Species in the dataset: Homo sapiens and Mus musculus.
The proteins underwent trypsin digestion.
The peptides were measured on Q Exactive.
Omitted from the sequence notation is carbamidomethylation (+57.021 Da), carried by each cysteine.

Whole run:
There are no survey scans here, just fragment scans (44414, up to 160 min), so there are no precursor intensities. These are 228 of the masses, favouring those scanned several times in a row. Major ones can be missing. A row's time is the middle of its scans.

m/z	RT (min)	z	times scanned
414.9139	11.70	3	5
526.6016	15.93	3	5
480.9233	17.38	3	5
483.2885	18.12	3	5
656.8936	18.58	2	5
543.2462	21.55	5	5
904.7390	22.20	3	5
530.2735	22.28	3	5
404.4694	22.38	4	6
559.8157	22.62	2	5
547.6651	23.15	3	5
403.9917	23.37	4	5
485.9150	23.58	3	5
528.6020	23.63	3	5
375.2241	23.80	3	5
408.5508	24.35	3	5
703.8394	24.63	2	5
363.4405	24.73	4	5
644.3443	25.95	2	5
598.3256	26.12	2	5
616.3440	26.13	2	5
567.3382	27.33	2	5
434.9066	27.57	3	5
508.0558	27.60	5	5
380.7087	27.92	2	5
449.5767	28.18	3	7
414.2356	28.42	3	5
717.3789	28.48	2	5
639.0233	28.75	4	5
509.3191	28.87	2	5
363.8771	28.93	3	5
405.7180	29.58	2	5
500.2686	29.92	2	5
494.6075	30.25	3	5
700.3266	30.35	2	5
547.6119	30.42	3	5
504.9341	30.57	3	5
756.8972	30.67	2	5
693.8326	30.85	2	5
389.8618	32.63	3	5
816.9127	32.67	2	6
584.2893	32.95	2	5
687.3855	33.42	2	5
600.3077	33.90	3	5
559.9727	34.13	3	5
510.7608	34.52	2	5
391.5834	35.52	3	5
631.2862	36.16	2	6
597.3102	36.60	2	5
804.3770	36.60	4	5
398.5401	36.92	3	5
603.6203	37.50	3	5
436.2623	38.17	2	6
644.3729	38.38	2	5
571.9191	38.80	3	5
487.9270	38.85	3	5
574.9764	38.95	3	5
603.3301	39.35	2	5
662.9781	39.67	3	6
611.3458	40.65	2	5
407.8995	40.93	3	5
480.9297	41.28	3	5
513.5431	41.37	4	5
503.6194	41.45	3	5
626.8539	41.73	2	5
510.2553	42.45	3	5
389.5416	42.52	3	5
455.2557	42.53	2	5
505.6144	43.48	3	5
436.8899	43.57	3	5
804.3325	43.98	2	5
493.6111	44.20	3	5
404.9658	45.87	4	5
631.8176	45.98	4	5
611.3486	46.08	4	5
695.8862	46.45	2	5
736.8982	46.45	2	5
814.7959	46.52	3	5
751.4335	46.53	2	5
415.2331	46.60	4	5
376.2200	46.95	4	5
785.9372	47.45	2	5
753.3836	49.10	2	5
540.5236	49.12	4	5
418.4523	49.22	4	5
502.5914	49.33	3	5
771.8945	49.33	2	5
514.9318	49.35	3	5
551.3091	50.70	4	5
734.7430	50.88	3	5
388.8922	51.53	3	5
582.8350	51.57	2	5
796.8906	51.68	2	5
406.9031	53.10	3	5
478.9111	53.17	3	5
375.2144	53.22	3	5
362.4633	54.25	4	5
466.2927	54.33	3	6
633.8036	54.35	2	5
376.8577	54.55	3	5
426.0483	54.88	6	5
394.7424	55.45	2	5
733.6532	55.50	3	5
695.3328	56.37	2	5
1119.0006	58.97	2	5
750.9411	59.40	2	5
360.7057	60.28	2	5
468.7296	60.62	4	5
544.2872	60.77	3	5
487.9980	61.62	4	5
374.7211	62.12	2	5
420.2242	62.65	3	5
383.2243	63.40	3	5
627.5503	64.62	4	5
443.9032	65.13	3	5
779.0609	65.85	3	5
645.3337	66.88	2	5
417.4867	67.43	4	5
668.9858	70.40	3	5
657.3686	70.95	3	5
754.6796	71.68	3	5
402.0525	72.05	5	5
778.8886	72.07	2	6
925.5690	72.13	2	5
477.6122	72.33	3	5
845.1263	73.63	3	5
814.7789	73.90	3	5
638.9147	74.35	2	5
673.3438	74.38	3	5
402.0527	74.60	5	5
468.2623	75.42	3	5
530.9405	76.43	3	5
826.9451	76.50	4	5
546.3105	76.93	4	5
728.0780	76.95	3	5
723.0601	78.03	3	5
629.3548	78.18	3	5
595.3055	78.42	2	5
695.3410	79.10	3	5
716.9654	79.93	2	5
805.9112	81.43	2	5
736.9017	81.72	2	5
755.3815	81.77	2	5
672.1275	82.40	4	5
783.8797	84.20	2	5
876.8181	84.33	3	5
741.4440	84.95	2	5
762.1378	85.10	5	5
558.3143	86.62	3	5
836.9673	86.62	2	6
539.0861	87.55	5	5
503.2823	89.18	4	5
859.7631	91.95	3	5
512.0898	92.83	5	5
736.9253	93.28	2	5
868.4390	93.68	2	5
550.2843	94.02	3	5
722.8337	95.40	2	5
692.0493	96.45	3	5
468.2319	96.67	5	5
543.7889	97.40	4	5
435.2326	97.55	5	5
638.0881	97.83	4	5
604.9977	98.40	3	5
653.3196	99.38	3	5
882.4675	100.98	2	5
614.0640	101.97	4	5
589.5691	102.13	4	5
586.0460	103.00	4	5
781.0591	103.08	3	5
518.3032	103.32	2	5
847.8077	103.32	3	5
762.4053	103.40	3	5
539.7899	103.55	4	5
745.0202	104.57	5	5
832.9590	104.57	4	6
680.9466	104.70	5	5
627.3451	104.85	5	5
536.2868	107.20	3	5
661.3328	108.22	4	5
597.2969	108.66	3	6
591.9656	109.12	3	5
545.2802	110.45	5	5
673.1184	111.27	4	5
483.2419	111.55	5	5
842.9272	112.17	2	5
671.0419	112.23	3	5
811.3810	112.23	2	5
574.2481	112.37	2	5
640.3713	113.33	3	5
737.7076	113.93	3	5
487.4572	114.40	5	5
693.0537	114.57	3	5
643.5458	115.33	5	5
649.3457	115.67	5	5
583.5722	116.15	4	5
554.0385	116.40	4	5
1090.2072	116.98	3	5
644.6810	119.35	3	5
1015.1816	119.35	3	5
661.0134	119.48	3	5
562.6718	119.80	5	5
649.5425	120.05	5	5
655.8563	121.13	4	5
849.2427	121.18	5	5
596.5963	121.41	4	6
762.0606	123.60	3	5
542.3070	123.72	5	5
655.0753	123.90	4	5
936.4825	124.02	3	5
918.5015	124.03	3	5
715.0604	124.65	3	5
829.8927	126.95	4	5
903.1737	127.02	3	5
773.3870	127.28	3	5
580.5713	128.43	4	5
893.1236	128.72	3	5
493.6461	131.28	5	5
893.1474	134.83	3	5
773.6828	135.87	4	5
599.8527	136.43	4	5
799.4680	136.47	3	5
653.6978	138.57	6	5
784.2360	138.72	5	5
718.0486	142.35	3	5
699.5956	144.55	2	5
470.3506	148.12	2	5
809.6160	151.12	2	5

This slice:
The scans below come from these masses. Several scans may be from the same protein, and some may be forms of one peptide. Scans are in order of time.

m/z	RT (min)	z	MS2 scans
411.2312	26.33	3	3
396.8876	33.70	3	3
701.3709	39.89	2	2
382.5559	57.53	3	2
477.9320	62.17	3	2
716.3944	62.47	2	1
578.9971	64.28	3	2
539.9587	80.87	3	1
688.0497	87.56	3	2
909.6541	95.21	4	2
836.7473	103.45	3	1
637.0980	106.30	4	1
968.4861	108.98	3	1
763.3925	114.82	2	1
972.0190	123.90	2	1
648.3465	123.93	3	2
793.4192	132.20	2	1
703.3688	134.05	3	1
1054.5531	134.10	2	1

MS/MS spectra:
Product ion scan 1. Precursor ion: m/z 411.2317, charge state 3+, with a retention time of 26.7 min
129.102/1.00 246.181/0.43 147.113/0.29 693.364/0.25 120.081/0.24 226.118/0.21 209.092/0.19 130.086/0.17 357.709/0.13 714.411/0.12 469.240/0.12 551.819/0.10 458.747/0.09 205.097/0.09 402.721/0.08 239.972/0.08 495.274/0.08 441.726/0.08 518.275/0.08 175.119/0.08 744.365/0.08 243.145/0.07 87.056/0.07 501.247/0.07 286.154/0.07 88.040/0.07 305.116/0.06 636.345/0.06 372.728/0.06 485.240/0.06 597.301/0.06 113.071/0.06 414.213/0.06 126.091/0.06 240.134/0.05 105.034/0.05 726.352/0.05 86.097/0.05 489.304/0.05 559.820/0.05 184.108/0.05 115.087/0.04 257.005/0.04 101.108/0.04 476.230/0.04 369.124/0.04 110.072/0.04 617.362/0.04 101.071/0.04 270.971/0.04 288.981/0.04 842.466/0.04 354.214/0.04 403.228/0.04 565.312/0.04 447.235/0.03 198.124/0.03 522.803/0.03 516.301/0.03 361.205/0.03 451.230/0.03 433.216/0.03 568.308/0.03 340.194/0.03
What each peak is: [(87.056, "a1"), (88.040, "D immonium"), (101.071, "Q immonium"), (101.108, "K immonium"), (113.071, "b2-H2O++"), (120.081, "F immonium"), (129.102, "y1-H2O"), (130.086, "y1-NH3"), (147.113, "y1"), (226.118, "b2-NH3"), (243.145, "b2"), (246.181, "y2"), (354.214, "int. PQK"), (357.709, "y6++"), (361.205, "y3"), (447.235, "b4"), (469.240, "int. PQKD"), (485.240, "b9-NH3++"), (489.304, "y4"), (495.274, "y9++"), (501.247, "b5-NH3"), (518.275, "b5"), (568.308, "int. PQKDV"), (617.362, "y5"), (714.411, "y6"), (726.352, "b7-NH3"), (842.466, "y8")]
Putative peptide: NKFGAPQKDVK
P(correct): 0.99
Source protein: Trifunctional enzyme subunit alpha, mitochondrial (HADHA, P40939)

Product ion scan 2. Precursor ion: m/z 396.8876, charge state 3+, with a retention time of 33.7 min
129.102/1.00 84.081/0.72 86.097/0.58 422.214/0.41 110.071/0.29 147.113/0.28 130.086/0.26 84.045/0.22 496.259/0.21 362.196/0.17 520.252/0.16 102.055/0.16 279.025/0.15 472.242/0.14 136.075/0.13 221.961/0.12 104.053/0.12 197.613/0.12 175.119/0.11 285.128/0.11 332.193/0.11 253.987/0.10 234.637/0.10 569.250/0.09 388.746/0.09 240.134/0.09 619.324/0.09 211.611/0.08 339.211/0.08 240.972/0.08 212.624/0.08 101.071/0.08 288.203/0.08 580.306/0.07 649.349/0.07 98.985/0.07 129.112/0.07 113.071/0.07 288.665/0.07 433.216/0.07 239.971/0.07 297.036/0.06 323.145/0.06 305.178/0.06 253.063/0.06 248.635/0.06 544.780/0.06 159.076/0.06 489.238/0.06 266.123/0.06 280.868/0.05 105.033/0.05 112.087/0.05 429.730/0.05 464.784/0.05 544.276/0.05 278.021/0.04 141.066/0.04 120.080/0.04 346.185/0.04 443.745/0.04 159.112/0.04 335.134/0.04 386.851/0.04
What each peak is: [(84.081, "K-NH3 immonium"), (86.097, "L/I immonium"), (110.071, "H immonium"), (112.087, "R-NH3 immonium"), (129.102, "y1-H2O"), (129.112, "R immonium"), (130.086, "y1-NH3"), (136.075, "Y immonium"), (147.113, "y1"), (248.635, "b4++"), (305.178, "b5++"), (335.134, "int. NYG"), (362.196, "b6++"), (472.242, "b8++"), (496.259, "b4"), (580.306, "y5")]
Putative peptide: TRTHINYGVK
P(correct): 0.98
Source protein: Trifunctional enzyme subunit alpha, mitochondrial (HADHA, P40939)

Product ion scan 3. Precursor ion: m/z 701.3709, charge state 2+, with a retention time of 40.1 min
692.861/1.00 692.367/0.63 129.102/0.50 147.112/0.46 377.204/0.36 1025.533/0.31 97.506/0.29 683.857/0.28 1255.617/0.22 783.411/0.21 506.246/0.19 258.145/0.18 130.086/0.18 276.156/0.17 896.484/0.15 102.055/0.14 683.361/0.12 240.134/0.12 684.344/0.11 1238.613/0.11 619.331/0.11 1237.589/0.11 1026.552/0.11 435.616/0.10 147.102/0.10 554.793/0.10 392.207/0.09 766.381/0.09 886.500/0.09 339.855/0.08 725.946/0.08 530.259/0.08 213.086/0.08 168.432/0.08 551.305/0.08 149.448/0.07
What each peak is: [(102.055, "E immonium"), (129.102, "y1-H2O"), (130.086, "y1-NH3"), (147.112, "y1"), (258.145, "y2-H2O"), (276.156, "y2"), (377.204, "y3"), (392.207, "b6++"), (506.246, "y4"), (554.793, "b9-H2O++"), (619.331, "y5"), (692.367, "prec-H2O++"), (692.861, "prec-NH3++"), (766.381, "b6-NH3"), (783.411, "b6"), (896.484, "b7"), (1025.533, "b8"), (1238.613, "b10-NH3"), (1255.617, "b10")]
Putative peptide: QLERQQLETEK
P(correct): 0.99
Source protein: Ezrin (EZR, P15311)

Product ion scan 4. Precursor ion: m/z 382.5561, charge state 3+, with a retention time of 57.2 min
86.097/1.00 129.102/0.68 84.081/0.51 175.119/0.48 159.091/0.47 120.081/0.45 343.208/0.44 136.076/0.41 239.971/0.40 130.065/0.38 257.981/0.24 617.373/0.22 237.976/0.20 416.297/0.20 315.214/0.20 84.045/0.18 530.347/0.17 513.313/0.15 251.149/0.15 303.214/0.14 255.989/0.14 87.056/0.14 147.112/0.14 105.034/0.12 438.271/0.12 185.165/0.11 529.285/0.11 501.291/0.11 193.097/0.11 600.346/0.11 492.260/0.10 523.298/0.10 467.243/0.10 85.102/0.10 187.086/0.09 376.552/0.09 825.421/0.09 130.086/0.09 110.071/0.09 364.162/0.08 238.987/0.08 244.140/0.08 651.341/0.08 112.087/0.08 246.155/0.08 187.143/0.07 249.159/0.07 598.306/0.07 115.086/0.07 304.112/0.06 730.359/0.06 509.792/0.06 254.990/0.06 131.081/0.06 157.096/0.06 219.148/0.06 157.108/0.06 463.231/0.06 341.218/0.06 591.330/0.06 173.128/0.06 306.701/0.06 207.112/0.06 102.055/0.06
What each peak is: [(84.081, "K-NH3 immonium"), (86.097, "L/I immonium"), (87.056, "N immonium"), (112.087, "R-NH3 immonium"), (157.108, "y1-H2O"), (159.091, "W immonium"), (175.119, "y1"), (244.140, "b2"), (303.214, "y2"), (315.214, "a3"), (343.208, "b3"), (376.552, "prec-H2O+++"), (416.297, "y3"), (501.291, "a4"), (513.313, "y4-NH3"), (529.285, "b4"), (598.306, "b5-H2O"), (600.346, "y5-NH3"), (617.373, "y5"), (730.359, "b6")]
Putative peptide: RSVWSNLKR
P(correct): 0.99
Source protein: Small ribosomal subunit protein uS5m (MRPS5, P82675)

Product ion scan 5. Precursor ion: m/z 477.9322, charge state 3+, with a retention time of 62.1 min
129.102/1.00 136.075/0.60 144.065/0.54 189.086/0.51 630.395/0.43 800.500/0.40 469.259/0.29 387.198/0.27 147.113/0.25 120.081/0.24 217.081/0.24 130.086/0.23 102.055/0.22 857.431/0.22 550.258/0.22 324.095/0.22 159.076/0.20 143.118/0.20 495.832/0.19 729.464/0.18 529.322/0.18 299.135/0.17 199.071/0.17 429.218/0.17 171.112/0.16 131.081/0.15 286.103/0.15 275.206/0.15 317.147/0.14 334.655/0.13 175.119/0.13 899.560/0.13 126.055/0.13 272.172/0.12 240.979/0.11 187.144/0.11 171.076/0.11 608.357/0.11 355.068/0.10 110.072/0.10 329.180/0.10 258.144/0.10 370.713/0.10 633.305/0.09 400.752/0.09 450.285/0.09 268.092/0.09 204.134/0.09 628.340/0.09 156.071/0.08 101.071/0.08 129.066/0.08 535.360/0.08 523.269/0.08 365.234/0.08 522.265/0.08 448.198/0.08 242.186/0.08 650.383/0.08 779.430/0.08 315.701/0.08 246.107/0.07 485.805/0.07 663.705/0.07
What each peak is: [(101.071, "Q immonium"), (129.102, "y1-H2O"), (130.086, "y1-NH3"), (147.113, "y1"), (189.086, "a2"), (199.071, "b2-H2O"), (204.134, "y2"), (217.081, "b2"), (246.107, "int. SAS"), (258.144, "int. SAV"), (286.103, "b3-H2O"), (315.701, "y6++"), (317.147, "int. SASA"), (329.180, "int. ASAV"), (365.234, "y7++"), (400.752, "y8++"), (450.285, "y9++"), (485.805, "y10++"), (529.322, "y11++"), (608.357, "y13++"), (630.395, "y6"), (729.464, "y7"), (800.500, "y8"), (899.560, "y9")]
Putative peptide: DTSASAVAVGLKQGK
P(correct): 0.99
Source protein: Trifunctional enzyme subunit alpha, mitochondrial (HADHA, P40939)

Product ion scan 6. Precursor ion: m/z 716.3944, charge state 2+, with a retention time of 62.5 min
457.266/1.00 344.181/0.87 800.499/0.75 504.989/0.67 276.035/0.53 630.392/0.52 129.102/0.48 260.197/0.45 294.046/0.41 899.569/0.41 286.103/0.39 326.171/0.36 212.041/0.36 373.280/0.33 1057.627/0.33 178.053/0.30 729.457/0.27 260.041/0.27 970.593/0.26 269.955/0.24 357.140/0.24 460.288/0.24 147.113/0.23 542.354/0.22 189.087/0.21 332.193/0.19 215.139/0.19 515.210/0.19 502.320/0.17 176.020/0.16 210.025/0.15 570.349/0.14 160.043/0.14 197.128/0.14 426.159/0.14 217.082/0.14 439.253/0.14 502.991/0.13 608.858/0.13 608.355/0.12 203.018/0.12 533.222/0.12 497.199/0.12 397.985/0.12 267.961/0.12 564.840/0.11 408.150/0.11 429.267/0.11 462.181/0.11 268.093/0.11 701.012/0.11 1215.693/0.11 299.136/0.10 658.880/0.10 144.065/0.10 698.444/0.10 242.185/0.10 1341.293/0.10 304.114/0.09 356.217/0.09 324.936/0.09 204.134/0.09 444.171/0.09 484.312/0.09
Same neutral mass as scan 5, at another charge and at about the same time. Recurring here: that scan's b2, y1, y2, y6, y7, y8, y9 and y13++.
What each peak is: [(129.102, "y1-H2O"), (147.113, "y1"), (189.087, "a2"), (204.134, "y2"), (217.082, "b2"), (286.103, "b3-H2O"), (304.114, "b3"), (332.193, "y3"), (357.140, "b4-H2O"), (444.171, "b5-H2O"), (460.288, "y4"), (462.181, "b5"), (515.210, "b6-H2O"), (533.222, "b6"), (564.840, "y12++"), (608.355, "y13++"), (608.858, "y13++ 13C"), (630.392, "y6"), (658.880, "y14++"), (729.457, "y7"), (800.499, "y8"), (899.569, "y9"), (970.593, "y10"), (1057.627, "y11"), (1215.693, "y13")]
Putative peptide: DTSASAVAVGLKQGK
P(correct): 0.99
Source protein: Trifunctional enzyme subunit alpha, mitochondrial (HADHA, P40939)

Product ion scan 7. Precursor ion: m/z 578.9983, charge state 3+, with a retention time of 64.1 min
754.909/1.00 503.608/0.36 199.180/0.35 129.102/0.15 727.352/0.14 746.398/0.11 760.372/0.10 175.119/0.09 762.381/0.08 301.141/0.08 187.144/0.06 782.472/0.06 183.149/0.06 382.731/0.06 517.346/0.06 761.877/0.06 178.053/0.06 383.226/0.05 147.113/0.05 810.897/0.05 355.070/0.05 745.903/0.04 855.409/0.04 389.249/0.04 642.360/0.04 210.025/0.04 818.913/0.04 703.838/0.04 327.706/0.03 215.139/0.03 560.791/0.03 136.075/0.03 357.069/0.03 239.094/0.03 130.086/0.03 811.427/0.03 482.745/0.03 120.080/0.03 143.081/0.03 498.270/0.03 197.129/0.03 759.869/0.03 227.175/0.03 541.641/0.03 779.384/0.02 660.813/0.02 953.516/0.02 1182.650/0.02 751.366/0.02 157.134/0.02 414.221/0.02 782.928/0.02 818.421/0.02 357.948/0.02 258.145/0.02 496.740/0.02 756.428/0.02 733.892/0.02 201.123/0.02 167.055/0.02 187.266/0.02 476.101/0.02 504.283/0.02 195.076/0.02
What each peak is: [(175.119, "y1"), (187.144, "int. LT-CO"), (197.129, "int. LT-H2O"), (199.180, "a2"), (215.139, "int. LT"), (227.175, "b2"), (327.706, "y5++"), (382.731, "y6-H2O++"), (383.226, "y6-NH3++"), (389.249, "y3"), (503.608, "y12+++"), (517.346, "y4"), (642.360, "y10++"), (727.352, "int. PQRVMD"), (745.903, "y12-H2O++"), (746.398, "y12-NH3++"), (754.909, "y12++"), (782.472, "y6"), (953.516, "b8")]
Putative peptide: LIPQRVMDQHKLTR
P(correct): 0.99
Source protein: Ezrin (EZR, P15311)

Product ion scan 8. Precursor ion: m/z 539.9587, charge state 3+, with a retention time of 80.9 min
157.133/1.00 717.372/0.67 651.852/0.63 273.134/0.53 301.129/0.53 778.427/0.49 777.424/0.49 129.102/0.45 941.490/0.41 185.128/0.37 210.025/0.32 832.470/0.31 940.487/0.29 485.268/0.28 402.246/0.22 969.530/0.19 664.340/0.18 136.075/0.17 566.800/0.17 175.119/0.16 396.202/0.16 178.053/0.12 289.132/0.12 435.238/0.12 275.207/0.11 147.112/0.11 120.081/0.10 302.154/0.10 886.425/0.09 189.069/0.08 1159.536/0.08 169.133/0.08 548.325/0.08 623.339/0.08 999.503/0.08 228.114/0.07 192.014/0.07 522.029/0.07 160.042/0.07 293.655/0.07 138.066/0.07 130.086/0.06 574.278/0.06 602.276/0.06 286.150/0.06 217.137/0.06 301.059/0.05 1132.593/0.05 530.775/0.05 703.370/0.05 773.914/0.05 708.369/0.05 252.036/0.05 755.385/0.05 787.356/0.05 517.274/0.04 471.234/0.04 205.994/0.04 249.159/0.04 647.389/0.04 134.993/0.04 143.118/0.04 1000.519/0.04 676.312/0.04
What each peak is: [(129.102, "y1-H2O"), (130.086, "y1-NH3"), (136.075, "Y immonium"), (147.112, "y1"), (157.133, "a2"), (185.128, "b2"), (189.069, "int. MG"), (275.207, "y2"), (289.132, "int. CK"), (302.154, "int. LMG"), (435.238, "y3"), (471.234, "int. GLYH"), (485.268, "y8++"), (548.325, "y4"), (566.800, "y9++"), (623.339, "y10++"), (647.389, "y5"), (651.852, "y11++"), (717.372, "y12++"), (773.914, "y13++"), (832.470, "y7"), (969.530, "y8"), (1132.593, "y9")]
Putative peptide: ALMGLYHGQVLCKK
P(correct): 0.99
Source protein: Trifunctional enzyme subunit alpha, mitochondrial (HADHA, P40939)
Likely co-fragmented peptide: HYLFDVQR (2+), giving y1 175.119, b2 301.129, y3 402.246, y4 517.274, y5 664.340, b5 676.312, y6 777.424, y7 940.487

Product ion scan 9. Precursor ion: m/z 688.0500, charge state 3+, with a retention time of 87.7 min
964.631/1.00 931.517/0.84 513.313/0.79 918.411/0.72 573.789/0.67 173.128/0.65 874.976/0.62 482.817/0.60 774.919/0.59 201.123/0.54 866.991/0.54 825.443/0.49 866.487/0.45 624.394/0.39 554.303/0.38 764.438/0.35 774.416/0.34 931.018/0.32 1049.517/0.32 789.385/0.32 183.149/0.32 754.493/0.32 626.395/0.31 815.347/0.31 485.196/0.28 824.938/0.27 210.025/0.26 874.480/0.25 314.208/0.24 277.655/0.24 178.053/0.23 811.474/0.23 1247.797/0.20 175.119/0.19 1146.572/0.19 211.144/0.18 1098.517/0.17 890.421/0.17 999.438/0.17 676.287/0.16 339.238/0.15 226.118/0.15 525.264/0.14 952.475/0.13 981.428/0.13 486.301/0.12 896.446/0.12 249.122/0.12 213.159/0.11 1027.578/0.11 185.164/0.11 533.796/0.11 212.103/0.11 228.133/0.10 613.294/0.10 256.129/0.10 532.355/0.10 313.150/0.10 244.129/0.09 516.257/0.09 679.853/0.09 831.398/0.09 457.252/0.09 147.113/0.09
What each peak is: [(175.119, "y1"), (313.150, "b3-H2O"), (339.238, "int. PLK"), (482.817, "y8++"), (485.196, "int. PNASD"), (513.313, "y4"), (532.355, "y9++"), (613.294, "b6"), (624.394, "y11++"), (626.395, "y5"), (754.493, "y6"), (815.347, "b8"), (866.487, "y16++"), (866.991, "y16++ 13C"), (964.631, "y8"), (981.428, "b10-H2O"), (999.438, "b10"), (1098.517, "b11"), (1247.797, "y11")]
Putative peptide: SDKPNASDPSVPLKIPLQR
P(correct): 0.99
Source protein: Mitochondrial genome maintenance exonuclease 1 (MGME1, Q9BQP7)

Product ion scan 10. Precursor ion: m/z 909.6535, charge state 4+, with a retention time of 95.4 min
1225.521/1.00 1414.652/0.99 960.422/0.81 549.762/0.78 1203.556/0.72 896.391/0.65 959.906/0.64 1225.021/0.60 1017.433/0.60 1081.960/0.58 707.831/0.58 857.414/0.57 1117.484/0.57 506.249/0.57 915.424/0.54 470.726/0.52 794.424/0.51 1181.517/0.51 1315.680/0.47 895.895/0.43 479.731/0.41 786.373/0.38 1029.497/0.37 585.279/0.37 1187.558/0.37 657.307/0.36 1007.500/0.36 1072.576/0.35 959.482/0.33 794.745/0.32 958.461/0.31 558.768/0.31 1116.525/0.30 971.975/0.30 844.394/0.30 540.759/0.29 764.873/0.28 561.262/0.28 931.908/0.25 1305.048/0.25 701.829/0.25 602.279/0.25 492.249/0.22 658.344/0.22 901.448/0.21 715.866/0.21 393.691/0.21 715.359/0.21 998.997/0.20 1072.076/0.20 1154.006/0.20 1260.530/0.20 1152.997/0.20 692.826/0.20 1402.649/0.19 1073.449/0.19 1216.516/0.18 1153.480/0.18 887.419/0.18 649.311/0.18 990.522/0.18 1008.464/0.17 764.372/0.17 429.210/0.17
What each peak is: none made
Putative peptide: unassigned

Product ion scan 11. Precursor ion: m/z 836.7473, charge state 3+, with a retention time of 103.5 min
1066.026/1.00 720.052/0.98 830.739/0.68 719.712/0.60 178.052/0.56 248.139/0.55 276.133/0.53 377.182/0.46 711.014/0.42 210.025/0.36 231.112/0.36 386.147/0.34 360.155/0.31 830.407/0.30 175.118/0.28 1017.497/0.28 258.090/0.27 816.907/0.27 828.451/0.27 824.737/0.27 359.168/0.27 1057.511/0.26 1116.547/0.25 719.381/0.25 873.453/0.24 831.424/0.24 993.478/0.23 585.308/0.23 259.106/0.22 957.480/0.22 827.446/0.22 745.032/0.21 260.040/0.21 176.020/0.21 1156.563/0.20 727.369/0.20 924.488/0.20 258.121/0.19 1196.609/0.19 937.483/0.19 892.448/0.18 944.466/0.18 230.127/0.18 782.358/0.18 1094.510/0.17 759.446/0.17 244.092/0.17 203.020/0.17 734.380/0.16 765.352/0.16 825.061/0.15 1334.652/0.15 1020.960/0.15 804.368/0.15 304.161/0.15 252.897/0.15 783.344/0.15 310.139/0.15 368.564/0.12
What each peak is: [(248.139, "a2"), (258.090, "int. PC"), (258.121, "b2-H2O"), (259.106, "b2-NH3"), (276.133, "b2"), (310.139, "y2"), (359.168, "b3-H2O"), (360.155, "b3-NH3"), (377.182, "b3"), (386.147, "int. PCQ"), (585.308, "y4"), (711.014, "y18+++"), (816.907, "y14++"), (827.446, "y6"), (828.451, "y6 13C"), (830.407, "prec-H2O+++"), (830.739, "prec-NH3+++"), (873.453, "y15++"), (924.488, "y7"), (937.483, "y16++"), (1017.497, "y17++"), (1057.511, "y18-NH3++"), (1066.026, "y18++"), (1116.547, "y19++"), (1196.609, "y10")]
Putative peptide: QFTPCQLLADHANSPNKKFYQ picked at isotope +1
P(correct): 0.99
Source protein: Trifunctional enzyme subunit alpha, mitochondrial (HADHA, P40939)

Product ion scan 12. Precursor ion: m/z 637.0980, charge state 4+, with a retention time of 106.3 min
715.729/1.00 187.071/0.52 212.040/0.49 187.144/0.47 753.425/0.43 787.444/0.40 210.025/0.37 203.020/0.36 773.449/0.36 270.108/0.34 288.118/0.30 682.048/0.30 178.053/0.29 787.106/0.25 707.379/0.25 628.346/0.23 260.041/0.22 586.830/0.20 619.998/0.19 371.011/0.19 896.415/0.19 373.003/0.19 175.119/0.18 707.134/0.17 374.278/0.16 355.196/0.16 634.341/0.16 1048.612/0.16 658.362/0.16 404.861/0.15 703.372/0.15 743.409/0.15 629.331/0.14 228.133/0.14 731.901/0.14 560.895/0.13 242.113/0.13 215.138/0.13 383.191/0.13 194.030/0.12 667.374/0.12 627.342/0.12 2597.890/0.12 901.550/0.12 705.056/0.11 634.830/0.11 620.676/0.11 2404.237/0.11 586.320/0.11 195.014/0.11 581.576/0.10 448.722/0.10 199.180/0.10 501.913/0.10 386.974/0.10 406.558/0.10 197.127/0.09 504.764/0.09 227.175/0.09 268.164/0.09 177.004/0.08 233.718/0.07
What each peak is: [(187.071, "b2"), (270.108, "b3-H2O"), (288.118, "b3"), (374.278, "y3"), (383.191, "b4-H2O"), (586.320, "y5-NH3"), (620.676, "y16+++"), (658.362, "y17+++"), (682.048, "y18+++"), (715.729, "y19+++"), (753.425, "y20+++"), (773.449, "y7"), (787.106, "y21+++"), (787.444, "y21+++ 13C"), (901.550, "y8"), (1048.612, "y9")]
Putative peptide: DATLTALDRGQQQVFKGLNDKVK
P(correct): 0.90
Source protein: Trifunctional enzyme subunit alpha, mitochondrial (HADHA, P40939)

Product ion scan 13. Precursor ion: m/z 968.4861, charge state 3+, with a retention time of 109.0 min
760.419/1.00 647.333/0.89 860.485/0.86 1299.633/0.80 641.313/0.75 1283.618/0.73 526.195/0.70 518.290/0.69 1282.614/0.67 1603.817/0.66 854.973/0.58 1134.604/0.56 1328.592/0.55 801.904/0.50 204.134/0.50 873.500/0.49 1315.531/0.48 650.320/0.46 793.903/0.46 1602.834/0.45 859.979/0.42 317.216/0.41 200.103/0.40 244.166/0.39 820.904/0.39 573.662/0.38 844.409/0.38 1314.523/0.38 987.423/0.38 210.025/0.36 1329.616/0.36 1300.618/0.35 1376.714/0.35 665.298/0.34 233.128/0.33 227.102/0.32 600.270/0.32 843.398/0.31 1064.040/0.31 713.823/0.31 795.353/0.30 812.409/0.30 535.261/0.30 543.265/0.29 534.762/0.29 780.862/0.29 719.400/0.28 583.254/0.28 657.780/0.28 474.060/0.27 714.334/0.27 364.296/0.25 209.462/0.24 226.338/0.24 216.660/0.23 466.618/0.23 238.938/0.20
What each peak is: [(200.103, "b2"), (204.134, "y2"), (317.216, "y3"), (518.290, "y5"), (534.762, "b10-NH3++"), (535.261, "b10-NH3++ 13C"), (543.265, "b10++"), (641.313, "b12-H2O++"), (647.333, "y6"), (650.320, "b12++"), (760.419, "y7"), (801.904, "y14++"), (873.500, "y8"), (1134.604, "y10"), (1282.614, "b12-NH3"), (1283.618, "b12-NH3 13C"), (1299.633, "b12"), (1376.714, "y12"), (1602.834, "y14")]
Putative peptide: QAALKSHYADVDPENQNFLLESNLGK picked at isotope +2
P(correct): 0.90
Source protein: Sodium-coupled neutral amino acid symporter 2 (SLC38A2, Q96QD8)

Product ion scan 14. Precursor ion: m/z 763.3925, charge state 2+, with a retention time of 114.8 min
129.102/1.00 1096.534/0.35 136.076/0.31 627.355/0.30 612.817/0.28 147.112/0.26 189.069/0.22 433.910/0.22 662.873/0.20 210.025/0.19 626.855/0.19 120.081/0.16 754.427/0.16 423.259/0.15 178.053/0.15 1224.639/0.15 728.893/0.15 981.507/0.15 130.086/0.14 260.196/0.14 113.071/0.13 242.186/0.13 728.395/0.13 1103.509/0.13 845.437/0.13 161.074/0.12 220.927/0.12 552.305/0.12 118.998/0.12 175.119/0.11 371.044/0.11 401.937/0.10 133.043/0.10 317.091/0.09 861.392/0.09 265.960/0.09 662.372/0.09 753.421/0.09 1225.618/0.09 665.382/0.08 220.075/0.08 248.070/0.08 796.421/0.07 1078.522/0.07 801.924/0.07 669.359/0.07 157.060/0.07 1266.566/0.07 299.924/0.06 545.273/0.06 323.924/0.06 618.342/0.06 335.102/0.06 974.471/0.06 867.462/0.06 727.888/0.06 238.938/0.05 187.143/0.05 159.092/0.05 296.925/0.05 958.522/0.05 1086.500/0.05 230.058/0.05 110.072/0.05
What each peak is: [(129.102, "y1-H2O"), (130.086, "y1-NH3"), (136.076, "Y immonium"), (147.112, "y1"), (161.074, "a2"), (189.069, "b2"), (242.186, "y2-H2O"), (260.196, "y2"), (423.259, "y3"), (545.273, "b5"), (552.305, "y4"), (612.817, "y10++"), (665.382, "y5"), (669.359, "y11++"), (796.421, "y6"), (861.392, "b8"), (867.462, "y7"), (974.471, "b9"), (981.507, "y8"), (1078.522, "y9-H2O"), (1086.500, "b10-NH3"), (1096.534, "y9"), (1103.509, "b10"), (1224.639, "y10")]
Putative peptide: GMLKDNAMLEYLK
P(correct): 0.99
Source protein: Ezrin (EZR, P15311)

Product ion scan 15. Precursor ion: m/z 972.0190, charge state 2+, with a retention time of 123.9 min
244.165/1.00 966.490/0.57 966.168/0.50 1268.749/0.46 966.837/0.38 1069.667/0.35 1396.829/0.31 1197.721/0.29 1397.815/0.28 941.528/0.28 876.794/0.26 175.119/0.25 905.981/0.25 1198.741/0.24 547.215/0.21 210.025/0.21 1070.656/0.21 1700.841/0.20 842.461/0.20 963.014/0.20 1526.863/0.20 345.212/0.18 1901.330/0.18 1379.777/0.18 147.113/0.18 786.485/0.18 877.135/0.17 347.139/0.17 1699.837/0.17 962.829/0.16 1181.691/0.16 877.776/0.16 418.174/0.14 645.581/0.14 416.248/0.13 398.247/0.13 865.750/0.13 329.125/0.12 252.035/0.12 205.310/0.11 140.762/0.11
What each peak is: [(147.113, "y1"), (244.165, "y2"), (329.125, "b4-H2O"), (345.212, "y3"), (347.139, "b4"), (398.247, "y4-H2O"), (416.248, "y4"), (418.174, "b5"), (547.215, "b6"), (786.485, "y7"), (842.461, "y16++"), (963.014, "prec-H2O++"), (1069.667, "y10"), (1197.721, "y11"), (1268.749, "y12"), (1379.777, "y13-NH3"), (1396.829, "y13"), (1699.837, "b17"), (1700.841, "b17 13C")]
Putative peptide: AGMSAEQAQGLLEKIATPK
P(correct): 0.99
Source protein: Glutathione S-transferase kappa 1 (GSTK1, Q9Y2Q3)

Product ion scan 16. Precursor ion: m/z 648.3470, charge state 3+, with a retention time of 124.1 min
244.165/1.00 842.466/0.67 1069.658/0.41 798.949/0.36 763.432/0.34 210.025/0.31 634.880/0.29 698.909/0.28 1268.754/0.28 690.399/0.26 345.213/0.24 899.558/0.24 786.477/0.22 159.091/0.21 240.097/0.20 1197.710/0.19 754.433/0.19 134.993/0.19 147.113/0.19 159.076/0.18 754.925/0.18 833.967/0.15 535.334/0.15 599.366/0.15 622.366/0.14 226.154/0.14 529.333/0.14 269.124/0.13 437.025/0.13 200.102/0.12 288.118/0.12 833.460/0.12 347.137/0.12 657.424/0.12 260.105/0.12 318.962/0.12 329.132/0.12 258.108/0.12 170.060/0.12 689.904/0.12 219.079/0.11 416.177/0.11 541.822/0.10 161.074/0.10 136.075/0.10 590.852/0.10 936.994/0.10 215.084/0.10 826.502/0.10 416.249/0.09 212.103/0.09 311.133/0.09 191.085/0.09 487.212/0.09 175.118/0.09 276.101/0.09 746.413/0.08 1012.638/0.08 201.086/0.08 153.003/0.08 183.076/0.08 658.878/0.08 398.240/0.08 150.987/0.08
The same neutral mass as scan 15, in a different charge state and at about the same time. Recurring here: that scan's y2, y3, y4, y7, y10, y11, y12 and y16++.
What each peak is: [(147.113, "y1"), (159.076, "int. SA"), (183.076, "int. AE-H2O"), (191.085, "int. MS-CO"), (200.102, "int. QA"), (201.086, "int. AE"), (219.079, "int. MS"), (226.154, "y2-H2O"), (240.097, "int. EQ-H2O"), (244.165, "y2"), (258.108, "int. EQ"), (260.105, "b3"), (276.101, "int. GMS"), (288.118, "int. SAE"), (345.213, "y3"), (347.137, "b4"), (398.240, "y4-H2O"), (416.177, "int. SAEQ"), (416.249, "y4"), (529.333, "y5"), (535.334, "y10++"), (590.852, "y11-NH3++"), (599.366, "y11++"), (634.880, "y12++"), (657.424, "y6"), (689.904, "y13-H2O++"), (690.399, "y13-NH3++"), (698.909, "y13++"), (754.925, "y14-NH3++"), (763.432, "y14++"), (786.477, "y7"), (798.949, "y15++"), (833.460, "y16-H2O++"), (833.967, "y16-H2O++ 13C"), (842.466, "y16++"), (899.558, "y8"), (1012.638, "y9"), (1069.658, "y10"), (1197.710, "y11"), (1268.754, "y12")]
Putative peptide: AGMSAEQAQGLLEKIATPK
P(correct): 0.99
Source protein: Glutathione S-transferase kappa 1 (GSTK1, Q9Y2Q3)

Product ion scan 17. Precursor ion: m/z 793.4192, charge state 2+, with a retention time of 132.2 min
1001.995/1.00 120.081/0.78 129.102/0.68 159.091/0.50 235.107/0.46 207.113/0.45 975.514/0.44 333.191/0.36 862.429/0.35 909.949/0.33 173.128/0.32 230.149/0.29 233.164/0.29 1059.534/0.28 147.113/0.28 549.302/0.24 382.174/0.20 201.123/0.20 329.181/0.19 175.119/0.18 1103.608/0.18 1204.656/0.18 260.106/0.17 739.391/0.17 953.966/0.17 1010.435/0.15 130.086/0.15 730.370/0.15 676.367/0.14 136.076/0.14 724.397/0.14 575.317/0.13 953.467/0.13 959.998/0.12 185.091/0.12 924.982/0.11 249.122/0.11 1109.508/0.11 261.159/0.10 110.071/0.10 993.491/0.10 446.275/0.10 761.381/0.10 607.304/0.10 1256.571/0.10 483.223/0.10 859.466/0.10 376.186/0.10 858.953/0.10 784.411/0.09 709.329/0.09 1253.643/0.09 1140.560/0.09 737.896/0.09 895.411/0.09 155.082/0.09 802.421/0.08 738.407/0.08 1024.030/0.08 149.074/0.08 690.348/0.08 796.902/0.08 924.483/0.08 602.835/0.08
What each peak is: [(120.081, "F immonium"), (129.102, "y1-H2O"), (130.086, "y1-NH3"), (147.113, "y1"), (159.091, "W immonium"), (207.113, "a2"), (230.149, "int. TK"), (235.107, "b2"), (249.122, "int. FT"), (333.191, "y2"), (382.174, "b3"), (446.275, "y3"), (483.223, "b4"), (575.317, "y4"), (602.835, "y10++"), (676.367, "y11++"), (690.348, "y5"), (724.397, "b6"), (761.381, "y6"), (784.411, "prec-H2O++"), (862.429, "y7"), (975.514, "y8"), (1103.608, "y9"), (1140.560, "b10"), (1204.656, "y10"), (1253.643, "b11")]
Putative peptide: SFFTKLTADELWK
P(correct): 0.99
Source protein: Small ribosomal subunit protein uS5m (MRPS5, P82675)

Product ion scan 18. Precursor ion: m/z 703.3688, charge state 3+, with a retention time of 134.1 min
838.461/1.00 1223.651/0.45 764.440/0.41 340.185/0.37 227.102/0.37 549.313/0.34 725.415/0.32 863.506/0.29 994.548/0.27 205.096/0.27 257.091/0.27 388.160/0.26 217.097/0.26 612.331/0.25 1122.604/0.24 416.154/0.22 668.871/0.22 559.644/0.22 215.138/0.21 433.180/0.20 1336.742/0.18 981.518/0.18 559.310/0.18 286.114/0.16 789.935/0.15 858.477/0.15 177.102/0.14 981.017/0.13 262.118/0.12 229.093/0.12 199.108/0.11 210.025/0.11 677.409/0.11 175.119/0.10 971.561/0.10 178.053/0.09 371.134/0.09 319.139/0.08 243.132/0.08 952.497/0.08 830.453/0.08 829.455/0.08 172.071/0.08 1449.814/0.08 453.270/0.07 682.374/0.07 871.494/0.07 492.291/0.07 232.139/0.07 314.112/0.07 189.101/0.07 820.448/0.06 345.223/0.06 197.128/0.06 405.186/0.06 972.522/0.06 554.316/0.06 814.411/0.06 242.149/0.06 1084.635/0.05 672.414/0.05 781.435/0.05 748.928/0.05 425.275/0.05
What each peak is: [(172.071, "int. GN"), (175.119, "y1"), (177.102, "a2"), (197.128, "int. LT-H2O"), (199.108, "int. PE-CO"), (205.096, "b2"), (215.138, "int. LT"), (227.102, "int. PE"), (229.093, "int. GGN"), (232.139, "y2"), (243.132, "int. EL"), (262.118, "b3"), (286.114, "int. GGGN"), (319.139, "b4"), (340.185, "int. PEL"), (345.223, "y3"), (405.186, "a5"), (416.154, "b5-NH3"), (433.180, "b5"), (453.270, "int. PELL"), (492.291, "y4"), (549.313, "y5"), (554.316, "int. PELLT"), (612.331, "y11++"), (668.871, "y12++"), (677.409, "y6"), (682.374, "int. PELLTQ"), (725.415, "y13++"), (764.440, "y7"), (789.935, "y14++"), (829.455, "y15-H2O++"), (838.461, "y15++"), (863.506, "y8"), (952.497, "y18++"), (981.017, "y19++"), (981.518, "y19++ 13C"), (994.548, "y9"), (1122.604, "y10"), (1223.651, "y11"), (1336.742, "y12"), (1449.814, "y13")]
Putative peptide: FGGGNPELLTQMVSKGFLGR
P(correct): 0.99
Source protein: Trifunctional enzyme subunit alpha, mitochondrial (HADHA, P40939)

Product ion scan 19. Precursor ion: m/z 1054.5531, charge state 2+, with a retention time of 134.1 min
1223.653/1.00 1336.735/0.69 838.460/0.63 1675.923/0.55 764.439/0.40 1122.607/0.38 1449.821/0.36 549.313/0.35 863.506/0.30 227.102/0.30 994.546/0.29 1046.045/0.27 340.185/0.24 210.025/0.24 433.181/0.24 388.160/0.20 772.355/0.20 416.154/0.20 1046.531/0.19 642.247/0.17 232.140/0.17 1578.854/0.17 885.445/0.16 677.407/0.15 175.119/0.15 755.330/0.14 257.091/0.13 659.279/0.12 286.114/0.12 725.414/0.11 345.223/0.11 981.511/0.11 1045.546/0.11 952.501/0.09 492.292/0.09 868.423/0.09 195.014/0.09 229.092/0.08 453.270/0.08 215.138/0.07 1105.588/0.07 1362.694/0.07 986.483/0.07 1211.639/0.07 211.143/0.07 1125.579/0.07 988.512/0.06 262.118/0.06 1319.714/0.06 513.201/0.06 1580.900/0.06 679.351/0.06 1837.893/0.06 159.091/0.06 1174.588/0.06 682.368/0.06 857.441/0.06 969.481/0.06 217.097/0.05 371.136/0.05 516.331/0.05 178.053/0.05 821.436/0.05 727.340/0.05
The same neutral mass as scan 18, at another charge and at about the same time. The peaks in common include scan 18's y9, y10, y11, y12, y13, y13++, y15++ and y18++.
What each peak is: [(175.119, "y1"), (215.138, "int. LT"), (227.102, "int. PE"), (229.092, "int. GGN"), (232.140, "y2"), (262.118, "b3"), (286.114, "int. GGGN"), (340.185, "int. PEL"), (345.223, "y3"), (416.154, "b5-NH3"), (433.181, "b5"), (453.270, "int. PELL"), (492.292, "y4"), (549.313, "y5"), (642.247, "b7-NH3"), (659.279, "b7"), (677.407, "y6"), (725.414, "y13++"), (755.330, "b8-NH3"), (764.439, "y7"), (772.355, "b8"), (838.460, "y15++"), (863.506, "y8"), (868.423, "b9-NH3"), (885.445, "b9"), (952.501, "y18++"), (986.483, "b10"), (994.546, "y9"), (1045.546, "prec-H2O++"), (1105.588, "y10-NH3"), (1122.607, "y10"), (1223.653, "y11"), (1319.714, "y12-NH3"), (1336.735, "y12"), (1449.821, "y13"), (1578.854, "y14"), (1675.923, "y15")]
Putative peptide: FGGGNPELLTQMVSKGFLGR
P(correct): 0.99
Source protein: Trifunctional enzyme subunit alpha, mitochondrial (HADHA, P40939)

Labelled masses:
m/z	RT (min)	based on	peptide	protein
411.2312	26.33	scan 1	NKFGAPQKDVK	HADHA
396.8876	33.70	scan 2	TRTHINYGVK	HADHA
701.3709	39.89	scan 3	QLERQQLETEK	EZR
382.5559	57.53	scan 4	RSVWSNLKR	MRPS5
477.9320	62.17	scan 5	DTSASAVAVGLKQGK	HADHA
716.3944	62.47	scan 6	DTSASAVAVGLKQGK	HADHA
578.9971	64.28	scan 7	LIPQRVMDQHKLTR	EZR
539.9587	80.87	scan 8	ALMGLYHGQVLCKK	HADHA
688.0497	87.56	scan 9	SDKPNASDPSVPLKIPLQR	MGME1
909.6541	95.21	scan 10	unknown	-
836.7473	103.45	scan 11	QFTPCQLLADHANSPNKKFYQ picked at isotope +1	HADHA
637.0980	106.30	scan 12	DATLTALDRGQQQVFKGLNDKVK	HADHA
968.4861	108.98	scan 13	QAALKSHYADVDPENQNFLLESNLGK picked at isotope +2	SLC38A2
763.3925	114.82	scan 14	GMLKDNAMLEYLK	EZR
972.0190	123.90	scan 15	AGMSAEQAQGLLEKIATPK	GSTK1
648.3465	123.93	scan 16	AGMSAEQAQGLLEKIATPK	GSTK1
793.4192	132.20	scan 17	SFFTKLTADELWK	MRPS5
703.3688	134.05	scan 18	FGGGNPELLTQMVSKGFLGR	HADHA
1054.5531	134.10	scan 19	FGGGNPELLTQMVSKGFLGR	HADHA

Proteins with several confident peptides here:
- Scans 1, 2, 5, 6, 8, 11, 12, 18 and 19: 7 peptides of Trifunctional enzyme subunit alpha, mitochondrial (HADHA, P40939). These scans cover residues 37-46, 338-362, 391-413, 520-534, 611-630 and 743-763 of its 763 residues.
- Scans 3, 7 and 14: 3 peptides of Ezrin (EZR, P15311). These scans cover residues 152-165, 181-193 and 317-327 of its 586 residues.
- Scans 4 and 17: 2 peptides of Small ribosomal subunit protein uS5m (MRPS5, P82675). These scans cover residues 88-100 and 419-427 of its 430 residues.